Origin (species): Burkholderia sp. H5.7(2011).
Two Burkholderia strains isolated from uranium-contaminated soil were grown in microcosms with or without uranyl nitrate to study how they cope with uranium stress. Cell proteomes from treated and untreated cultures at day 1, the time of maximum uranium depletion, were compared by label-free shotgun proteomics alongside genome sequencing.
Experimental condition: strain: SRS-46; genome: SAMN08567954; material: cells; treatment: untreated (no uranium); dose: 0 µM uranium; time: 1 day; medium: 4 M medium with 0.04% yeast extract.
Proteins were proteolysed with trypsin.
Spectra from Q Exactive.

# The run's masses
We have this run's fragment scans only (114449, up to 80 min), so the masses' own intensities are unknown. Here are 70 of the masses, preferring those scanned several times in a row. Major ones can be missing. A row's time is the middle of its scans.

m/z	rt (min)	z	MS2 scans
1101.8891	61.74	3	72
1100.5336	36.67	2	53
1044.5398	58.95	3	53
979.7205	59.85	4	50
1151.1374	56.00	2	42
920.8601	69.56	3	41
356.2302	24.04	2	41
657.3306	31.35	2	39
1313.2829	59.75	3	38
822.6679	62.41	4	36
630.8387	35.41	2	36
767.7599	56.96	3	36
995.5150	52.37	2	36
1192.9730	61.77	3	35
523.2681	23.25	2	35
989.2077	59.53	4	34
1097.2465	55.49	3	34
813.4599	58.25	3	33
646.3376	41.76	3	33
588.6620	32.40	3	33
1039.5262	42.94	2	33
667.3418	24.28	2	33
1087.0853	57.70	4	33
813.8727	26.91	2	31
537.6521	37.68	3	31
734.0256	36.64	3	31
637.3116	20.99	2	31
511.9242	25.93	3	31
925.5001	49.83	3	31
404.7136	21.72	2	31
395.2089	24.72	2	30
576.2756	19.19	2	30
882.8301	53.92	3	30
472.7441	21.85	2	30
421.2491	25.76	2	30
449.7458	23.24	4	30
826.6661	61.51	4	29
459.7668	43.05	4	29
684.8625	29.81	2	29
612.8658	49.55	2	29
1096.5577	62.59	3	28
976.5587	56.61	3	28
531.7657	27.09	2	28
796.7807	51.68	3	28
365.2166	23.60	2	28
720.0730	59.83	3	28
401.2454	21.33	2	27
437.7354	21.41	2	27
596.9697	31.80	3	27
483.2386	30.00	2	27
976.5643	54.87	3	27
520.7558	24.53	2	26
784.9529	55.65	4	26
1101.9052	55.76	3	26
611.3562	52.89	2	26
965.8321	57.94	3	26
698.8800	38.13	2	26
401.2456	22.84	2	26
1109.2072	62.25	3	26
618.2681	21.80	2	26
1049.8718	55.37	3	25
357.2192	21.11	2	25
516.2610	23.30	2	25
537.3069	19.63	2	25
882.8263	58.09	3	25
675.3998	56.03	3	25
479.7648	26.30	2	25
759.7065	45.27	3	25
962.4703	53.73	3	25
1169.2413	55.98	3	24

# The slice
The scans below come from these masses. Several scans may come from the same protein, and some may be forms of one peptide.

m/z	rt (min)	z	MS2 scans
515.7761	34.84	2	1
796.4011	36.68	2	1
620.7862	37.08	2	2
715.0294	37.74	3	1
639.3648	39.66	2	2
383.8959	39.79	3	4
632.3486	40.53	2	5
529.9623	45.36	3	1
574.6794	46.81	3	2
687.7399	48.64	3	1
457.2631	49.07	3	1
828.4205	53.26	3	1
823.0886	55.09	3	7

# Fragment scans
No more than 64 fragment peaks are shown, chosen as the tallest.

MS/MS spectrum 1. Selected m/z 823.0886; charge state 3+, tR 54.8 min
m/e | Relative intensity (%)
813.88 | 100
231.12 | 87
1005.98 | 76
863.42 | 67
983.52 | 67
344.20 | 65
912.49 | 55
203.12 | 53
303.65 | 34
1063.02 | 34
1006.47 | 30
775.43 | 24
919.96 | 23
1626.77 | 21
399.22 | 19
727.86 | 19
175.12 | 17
Fragment ions:
  175.12 y1
  203.12 a2
  231.12 b2
  344.20 b3
  399.22 int. LIGD
  727.86 y14++
  775.43 y7
  813.88 y16++
  863.42 y17++
  912.49 y8
  919.96 y18++
  983.52 y9
  1005.98 y20++
  1626.77 y16
Hits:
- MVLIGDIVGDDADAVAHATSEVIR	high
Protein: a variant or close relative of FAD-linked oxidase (WJ96_25140, A0AAW3MJL7, Burkholderia ubonensis)

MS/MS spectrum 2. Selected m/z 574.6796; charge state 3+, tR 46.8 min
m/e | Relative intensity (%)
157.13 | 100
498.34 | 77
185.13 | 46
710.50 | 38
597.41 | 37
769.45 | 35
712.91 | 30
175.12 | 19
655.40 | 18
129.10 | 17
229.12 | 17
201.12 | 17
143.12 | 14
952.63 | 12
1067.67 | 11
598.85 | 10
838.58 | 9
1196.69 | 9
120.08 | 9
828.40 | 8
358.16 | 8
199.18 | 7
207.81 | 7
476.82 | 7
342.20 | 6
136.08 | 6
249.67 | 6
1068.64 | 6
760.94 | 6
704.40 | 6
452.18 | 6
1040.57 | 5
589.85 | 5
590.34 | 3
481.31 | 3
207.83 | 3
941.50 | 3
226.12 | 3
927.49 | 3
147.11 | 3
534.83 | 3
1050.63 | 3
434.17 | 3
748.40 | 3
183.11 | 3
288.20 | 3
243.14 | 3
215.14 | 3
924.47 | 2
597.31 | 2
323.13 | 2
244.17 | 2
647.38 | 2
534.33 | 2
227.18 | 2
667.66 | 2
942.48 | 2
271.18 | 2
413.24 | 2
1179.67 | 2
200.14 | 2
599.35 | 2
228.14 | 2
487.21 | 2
Fragment ions:
  157.13 a2
  175.12 y1
  185.13 b2
  199.18 int. LL-CO
  201.12 int. LD-CO
  227.18 int. LL
  229.12 int. LD
  249.67 y4++
  271.18 y2-NH3
  288.20 y2
  342.20 int. LLD
  358.16 int. DIE
  413.24 b4
  476.82 y8++
  481.31 y4-NH3
  487.21 int. EDNK
  498.34 y4
  534.33 y9++
  589.85 y10-H2O++
  590.34 y10-NH3++
  597.41 y5
  598.85 y10++
  655.40 y11++
  704.40 y12-NH3++
  710.50 y6
  712.91 y12++
  760.94 y13-NH3++
  769.45 y13++
  838.58 y7
  952.63 y8
  1050.63 y9-NH3
  1067.67 y9
  1179.67 y10-NH3
  1196.69 y10
Hits:
- ALLDIEDNKIVPIIR	very high
Protein: FAD-linked oxidase (WJ96_25140, A0AAW3MJL7, Burkholderia ubonensis)

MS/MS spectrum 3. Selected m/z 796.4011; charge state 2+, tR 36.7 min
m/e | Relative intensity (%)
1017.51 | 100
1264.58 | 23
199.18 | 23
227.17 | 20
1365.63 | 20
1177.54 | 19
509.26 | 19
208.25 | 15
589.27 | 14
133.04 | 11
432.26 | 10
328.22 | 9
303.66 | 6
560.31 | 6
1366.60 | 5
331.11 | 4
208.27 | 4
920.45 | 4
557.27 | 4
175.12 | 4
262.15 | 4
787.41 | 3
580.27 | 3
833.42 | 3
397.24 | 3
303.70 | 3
Fragment ions:
  133.04 imm. C(cam)
  175.12 y1
  199.18 a2
  227.17 b2
  262.15 y2
  328.22 b3
  397.24 b4-H2O
  432.26 y4
  509.26 y9++
  557.27 b5-H2O
  560.31 y5
  580.27 y10-H2O++
  589.27 y10++
  833.42 y7
  920.45 y8
  1017.51 y9
  1177.54 y10
  1264.58 y11
  1365.63 y12
Hits:
- ILTSC(+57.02)PSC(+57.02)LQGLSR	very high
Protein: FAD-linked oxidase (WJ96_25140, A0AAW3MJL7, Burkholderia ubonensis)

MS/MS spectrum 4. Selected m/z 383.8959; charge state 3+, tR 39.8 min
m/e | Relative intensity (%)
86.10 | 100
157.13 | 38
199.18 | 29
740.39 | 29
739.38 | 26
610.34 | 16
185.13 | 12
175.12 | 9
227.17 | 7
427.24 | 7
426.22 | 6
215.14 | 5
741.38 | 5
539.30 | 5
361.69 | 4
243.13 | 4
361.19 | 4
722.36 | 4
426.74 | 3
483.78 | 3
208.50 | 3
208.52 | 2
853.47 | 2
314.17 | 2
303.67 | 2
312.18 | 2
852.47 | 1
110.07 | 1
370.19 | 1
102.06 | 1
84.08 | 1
Fragment ions:
  86.10 imm. L/I
  102.06 imm. E
  110.07 imm. H
  157.13 a2
  175.12 y1
  185.13 b2
  199.18 int. LL-CO
  215.14 int. IE-CO
  227.17 int. LL
  243.13 int. IE
  312.18 y2
  314.17 int. IEA
  361.19 y6-H2O++
  370.19 y6++
  426.22 y3
  426.74 y7++
  539.30 y4
  610.34 y5
  722.36 y6-NH3
  739.38 y6
  852.47 y7
Hits:
- ALLIEALNHR	very high
Protein: FAD-linked oxidase (WJ96_25140, A0AAW3MJL7, Burkholderia ubonensis)

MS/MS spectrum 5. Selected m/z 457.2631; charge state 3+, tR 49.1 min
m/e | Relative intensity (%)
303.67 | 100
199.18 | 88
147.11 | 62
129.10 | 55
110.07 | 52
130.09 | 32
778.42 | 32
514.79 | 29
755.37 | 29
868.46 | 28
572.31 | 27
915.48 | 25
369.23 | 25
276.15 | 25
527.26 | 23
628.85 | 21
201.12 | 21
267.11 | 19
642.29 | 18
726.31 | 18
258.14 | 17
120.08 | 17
Fragment ions:
  110.07 imm. H
  120.08 imm. F
  129.10 y1-H2O
  130.09 y1-NH3
  147.11 y1
  199.18 a2
  258.14 y2-H2O
  276.15 y2
  514.79 y8++
  527.26 int. IHEF
  572.31 y9++
  628.85 y10++
  778.42 y6
  868.46 b7
  915.48 y7
Hits:
- IIDIHEFLLEK	very high
Protein: FAD-linked oxidase (WJ96_25140, A0AAW3MJL7, Burkholderia ubonensis)

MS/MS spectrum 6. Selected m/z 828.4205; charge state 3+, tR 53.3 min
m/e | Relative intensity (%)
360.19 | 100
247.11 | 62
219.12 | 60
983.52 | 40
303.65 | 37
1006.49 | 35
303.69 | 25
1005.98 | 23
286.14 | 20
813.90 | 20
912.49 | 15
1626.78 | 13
Against scan 1, the neutral mass is about 16.00 Da heavier. The peaks in common include scan 1's y8, y9, y16, y16++ and y20++. Shifted by that mass: that scan's b2 to 247.11, b3 to 360.19.
Fragment ions:
  219.12 a2
  247.11 b2
  286.14 int. IGD
  360.19 b3
  813.90 y16++
  912.49 y8
  983.52 y9
  1005.98 y20++
  1626.78 y16
Hits:
- M(+15.99)VLIGDIVGDDADAVAHATSEVIR	high
Protein: a variant or close relative of FAD-linked oxidase (WJ96_25140, A0AAW3MJL7, Burkholderia ubonensis)

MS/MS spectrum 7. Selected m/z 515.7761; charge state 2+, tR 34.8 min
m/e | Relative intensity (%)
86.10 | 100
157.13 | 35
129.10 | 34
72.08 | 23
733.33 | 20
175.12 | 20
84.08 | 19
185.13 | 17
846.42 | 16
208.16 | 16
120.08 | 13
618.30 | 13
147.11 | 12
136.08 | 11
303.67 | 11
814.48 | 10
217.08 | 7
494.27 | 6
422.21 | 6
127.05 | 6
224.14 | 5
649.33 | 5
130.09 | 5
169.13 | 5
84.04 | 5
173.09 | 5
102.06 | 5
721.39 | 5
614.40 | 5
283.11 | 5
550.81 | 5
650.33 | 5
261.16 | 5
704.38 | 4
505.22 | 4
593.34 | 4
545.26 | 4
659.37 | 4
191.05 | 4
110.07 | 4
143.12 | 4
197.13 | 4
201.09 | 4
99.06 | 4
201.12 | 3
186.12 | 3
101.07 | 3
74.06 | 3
Against scan 2, this peptide measures about 691.48 Da lighter. Shared peaks include that scan's b2. Shifted by that mass: scan 2's y8 to 261.16 (y2 here), y10 to 505.22 (y4 here).
Fragment ions:
  84.04 imm. E-H2O
  84.08 imm. K-NH3
  86.10 imm. L/I
  102.06 imm. E
  129.10 y1-H2O
  130.09 y1-NH3
  147.11 y1
  157.13 a2
  185.13 b2
  261.16 y2
  505.22 y4
  618.30 y5
  733.33 y6
  846.42 y7
Hits:
- ALLDIEDNK	very high
Protein: FAD-linked oxidase (WJ96_25140, A0AAW3MJL7, Burkholderia ubonensis)

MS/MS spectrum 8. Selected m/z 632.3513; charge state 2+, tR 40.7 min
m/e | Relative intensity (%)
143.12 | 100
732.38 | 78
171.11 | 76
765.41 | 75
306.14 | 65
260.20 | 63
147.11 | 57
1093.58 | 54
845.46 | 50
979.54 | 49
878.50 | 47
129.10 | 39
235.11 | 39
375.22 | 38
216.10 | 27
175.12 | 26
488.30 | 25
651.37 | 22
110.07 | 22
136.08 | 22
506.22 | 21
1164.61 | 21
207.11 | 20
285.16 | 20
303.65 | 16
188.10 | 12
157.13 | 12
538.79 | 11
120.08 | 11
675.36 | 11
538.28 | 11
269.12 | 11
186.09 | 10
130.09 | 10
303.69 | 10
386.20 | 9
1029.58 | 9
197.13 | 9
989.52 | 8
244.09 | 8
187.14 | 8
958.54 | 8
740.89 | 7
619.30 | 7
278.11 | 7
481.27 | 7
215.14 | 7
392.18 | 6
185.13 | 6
Fragment ions:
  129.10 y1-H2O
  130.09 y1-NH3
  136.08 imm. Y
  143.12 a2
  147.11 y1
  171.11 b2
  186.09 int. AN
  187.14 int. TL-CO
  188.10 int. NT-CO
  197.13 int. TL-H2O
  215.14 int. TL
  216.10 int. NT
  260.20 y2
  278.11 int. NY
  285.16 b3
  375.22 y3
  386.20 b4
  392.18 int. YLD
  481.27 b5-H2O
  488.30 y4
  506.22 int. NYLD
  538.28 y9-H2O++
  538.79 y9-NH3++
  651.37 y5
  765.41 y6
  878.50 y7
  979.54 y8
  1093.58 y9
  1164.61 y10
Hits:
- VANTLNYLDIK	very high
Protein: FAD-linked oxidase (WJ96_25140, A0AAW3MJL7, Burkholderia ubonensis)
Likely interfering peptide: AYAIIGQGMIAR, 2+, precursor 632.35. Ions: y1 175.12, b2 235.11, b3 306.14, y6 675.36, y7 732.38, y8 845.46, y9 958.54, y10 1029.58

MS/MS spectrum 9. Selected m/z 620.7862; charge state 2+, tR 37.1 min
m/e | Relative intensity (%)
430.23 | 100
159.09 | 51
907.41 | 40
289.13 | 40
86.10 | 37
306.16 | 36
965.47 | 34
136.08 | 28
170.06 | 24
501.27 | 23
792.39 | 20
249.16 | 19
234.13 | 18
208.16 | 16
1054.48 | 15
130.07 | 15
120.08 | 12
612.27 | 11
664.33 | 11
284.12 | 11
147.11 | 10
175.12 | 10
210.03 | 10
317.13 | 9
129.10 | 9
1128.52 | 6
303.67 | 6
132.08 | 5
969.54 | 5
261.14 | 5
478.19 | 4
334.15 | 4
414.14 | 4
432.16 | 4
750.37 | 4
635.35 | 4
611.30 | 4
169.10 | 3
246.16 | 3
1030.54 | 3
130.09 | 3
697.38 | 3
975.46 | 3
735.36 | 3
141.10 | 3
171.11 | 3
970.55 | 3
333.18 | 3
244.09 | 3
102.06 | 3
Fragment ions:
  102.06 imm. E
  120.08 imm. F
  129.10 y1-H2O
  130.09 y1-NH3
  136.08 imm. Y
  141.10 int. AP-CO
  147.11 y1
  159.09 imm. W
  169.10 int. AP
  244.09 int. DGA
  284.12 int. PGE
  306.16 a2
  333.18 y3
  334.15 b2
  430.23 y4
  501.27 y5
  612.27 precursor-NH3++
  664.33 y6
  735.36 y7
  792.39 y8
  907.41 y9
  1054.48 y10
Hits:
- WFDGAYAPGEK	very high
Protein: FAD-linked oxidase (WJ96_25140, A0AAW3MJL7, Burkholderia ubonensis)

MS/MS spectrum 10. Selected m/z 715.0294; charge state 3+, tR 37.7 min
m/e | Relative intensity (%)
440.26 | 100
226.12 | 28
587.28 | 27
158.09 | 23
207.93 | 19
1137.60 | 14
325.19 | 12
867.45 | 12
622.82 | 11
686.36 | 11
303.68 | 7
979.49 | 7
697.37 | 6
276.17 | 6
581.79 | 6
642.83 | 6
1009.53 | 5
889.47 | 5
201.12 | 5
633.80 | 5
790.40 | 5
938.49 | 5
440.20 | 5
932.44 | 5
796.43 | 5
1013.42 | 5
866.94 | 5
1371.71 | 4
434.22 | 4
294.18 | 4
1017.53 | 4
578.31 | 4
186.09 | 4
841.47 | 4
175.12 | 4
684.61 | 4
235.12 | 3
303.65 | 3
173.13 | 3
Fragment ions:
  158.09 a2
  175.12 y1
  186.09 b2
  226.12 int. PQ
  235.12 int. PH
  325.19 int. PQV
  434.22 int. PHGAA
  440.26 y4
  587.28 int. PQVFD
  686.36 y15++
  697.37 y7
  796.43 y8
  866.94 y18++
  938.49 y10
  979.49 y20++
  1009.53 y11
  1137.60 y13
  1371.71 y15
Hits:
- NAPQVFDPHGAAAAVAADPAPR	high
Protein: FAD-linked oxidase (WJ96_25140, A0AAW3MJL7, Burkholderia ubonensis)

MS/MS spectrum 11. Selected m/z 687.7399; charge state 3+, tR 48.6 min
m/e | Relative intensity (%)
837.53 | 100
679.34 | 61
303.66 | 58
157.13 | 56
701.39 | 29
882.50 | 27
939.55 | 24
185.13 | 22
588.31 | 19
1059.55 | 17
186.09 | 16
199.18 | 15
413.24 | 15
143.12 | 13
Against scan 2, this peptide measures about 339.18 Da heavier. Recurring here: that scan's b2 and b4. Shifted by that mass, divided by the ion's charge: that scan's y4 to 837.53 (y7 here), y12++ to 882.50 (y15++ here).
Fragment ions:
  157.13 a2
  185.13 b2
  413.24 b4
  837.53 y7
  882.50 y15++
Hits:
- ALLDIEDNKIVPIIRNPK	low
Protein: FAD-linked oxidase (WJ96_25140, A0AAW3MJL7, Burkholderia ubonensis), if the peptide is right

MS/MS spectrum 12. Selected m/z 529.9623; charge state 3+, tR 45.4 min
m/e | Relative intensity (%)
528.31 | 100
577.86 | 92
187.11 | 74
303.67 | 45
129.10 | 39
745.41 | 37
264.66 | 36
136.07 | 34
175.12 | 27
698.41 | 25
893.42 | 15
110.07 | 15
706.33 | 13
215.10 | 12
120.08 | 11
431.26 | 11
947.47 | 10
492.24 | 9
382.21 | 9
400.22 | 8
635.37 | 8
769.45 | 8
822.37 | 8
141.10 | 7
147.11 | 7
Fragment ions:
  120.08 imm. F
  129.10 y1-H2O
  147.11 y1
  187.11 a2
  215.10 b2
  264.66 y5++
  382.21 int. PGVQ
  431.26 y4
  492.24 int. TDKF
  528.31 y5
  698.41 y7
  706.33 b6
  769.45 y8
  947.47 b9
Hits:
- DVTDKFLAGLPGVQK	very high
Protein: FAD-linked oxidase (WJ96_25140, A0AAW3MJL7, Burkholderia ubonensis)

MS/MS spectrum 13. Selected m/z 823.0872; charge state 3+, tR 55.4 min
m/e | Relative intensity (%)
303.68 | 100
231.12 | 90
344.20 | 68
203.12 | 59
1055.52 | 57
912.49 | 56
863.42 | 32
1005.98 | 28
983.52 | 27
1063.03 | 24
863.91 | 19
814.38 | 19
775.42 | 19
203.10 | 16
Same precursor as scan 1. Recurring here: scan 1's b2, b3, y7, y8, y9, y17++ and y20++.
Fragment ions:
  203.12 a2
  231.12 b2
  344.20 b3
  775.42 y7
  863.42 y17++
  912.49 y8
  983.52 y9
  1005.98 y20++
Hits:
- MVLIGDIVGDDADAVAHATSEVIR	high
Protein: a variant or close relative of FAD-linked oxidase (WJ96_25140, A0AAW3MJL7, Burkholderia ubonensis)

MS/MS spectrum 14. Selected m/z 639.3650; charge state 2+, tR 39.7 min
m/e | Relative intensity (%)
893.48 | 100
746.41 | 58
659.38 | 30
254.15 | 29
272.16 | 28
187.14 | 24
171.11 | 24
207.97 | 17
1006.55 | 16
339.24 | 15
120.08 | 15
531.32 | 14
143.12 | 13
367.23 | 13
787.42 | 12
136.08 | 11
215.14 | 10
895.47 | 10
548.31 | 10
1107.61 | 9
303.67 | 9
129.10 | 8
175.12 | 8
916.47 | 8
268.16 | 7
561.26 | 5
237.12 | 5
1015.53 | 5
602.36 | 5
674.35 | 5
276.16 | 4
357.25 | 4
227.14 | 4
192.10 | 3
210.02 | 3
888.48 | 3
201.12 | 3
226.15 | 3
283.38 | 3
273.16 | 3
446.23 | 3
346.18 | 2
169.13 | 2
Fragment ions:
  120.08 imm. F
  143.12 a2
  171.11 b2
  175.12 y1
  187.14 int. TI-CO
  201.12 int. VT
  215.14 int. TI
  254.15 b3-H2O
  272.16 b3
  276.16 y2
  367.23 b4-H2O
  531.32 y5
  602.36 y6
  659.38 y7
  746.41 y8
  893.48 y9
  1006.55 y10
  1107.61 y11
Hits:
- VATIFSGAGVVTR	very high
Protein: a variant or close relative of FAD-linked oxidase (WJ96_25140, A0AAW3MJL7, Burkholderia ubonensis)

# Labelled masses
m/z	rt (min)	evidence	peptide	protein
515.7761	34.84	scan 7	ALLDIEDNK	FAD-linked oxidase (A0AAW3MJL7)
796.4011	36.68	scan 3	ILTSC(+57.02)PSC(+57.02)LQGLSR	FAD-linked oxidase (A0AAW3MJL7)
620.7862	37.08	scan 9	WFDGAYAPGEK	FAD-linked oxidase (A0AAW3MJL7)
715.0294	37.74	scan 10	NAPQVFDPHGAAAAVAADPAPR	FAD-linked oxidase (A0AAW3MJL7)
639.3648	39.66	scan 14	VATIFSGAGVVTR	a variant or close relative of FAD-linked oxidase (A0AAW3MJL7)
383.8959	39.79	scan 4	ALLIEALNHR	FAD-linked oxidase (A0AAW3MJL7)
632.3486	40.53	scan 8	VANTLNYLDIK	FAD-linked oxidase (A0AAW3MJL7)
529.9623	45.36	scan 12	DVTDKFLAGLPGVQK	FAD-linked oxidase (A0AAW3MJL7)
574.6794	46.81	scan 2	ALLDIEDNKIVPIIR	FAD-linked oxidase (A0AAW3MJL7)
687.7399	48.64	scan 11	ALLDIEDNKIVPIIRNPK (uncertain)	FAD-linked oxidase (A0AAW3MJL7), if the peptide is right
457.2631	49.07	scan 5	IIDIHEFLLEK	FAD-linked oxidase (A0AAW3MJL7)
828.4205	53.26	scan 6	M(+15.99)VLIGDIVGDDADAVAHATSEVIR	a variant or close relative of FAD-linked oxidase (A0AAW3MJL7)
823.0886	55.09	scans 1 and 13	MVLIGDIVGDDADAVAHATSEVIR	a variant or close relative of FAD-linked oxidase (A0AAW3MJL7)

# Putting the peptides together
- Scans 1, 2, 3, 4, 5, 6, 7, 8, 9, 10, 12, 13 and 14: 11 peptides of FAD-linked oxidase (WJ96_25140, A0AAW3MJL7, Burkholderia ubonensis) or of its close relatives. Scan 11 may belong here too.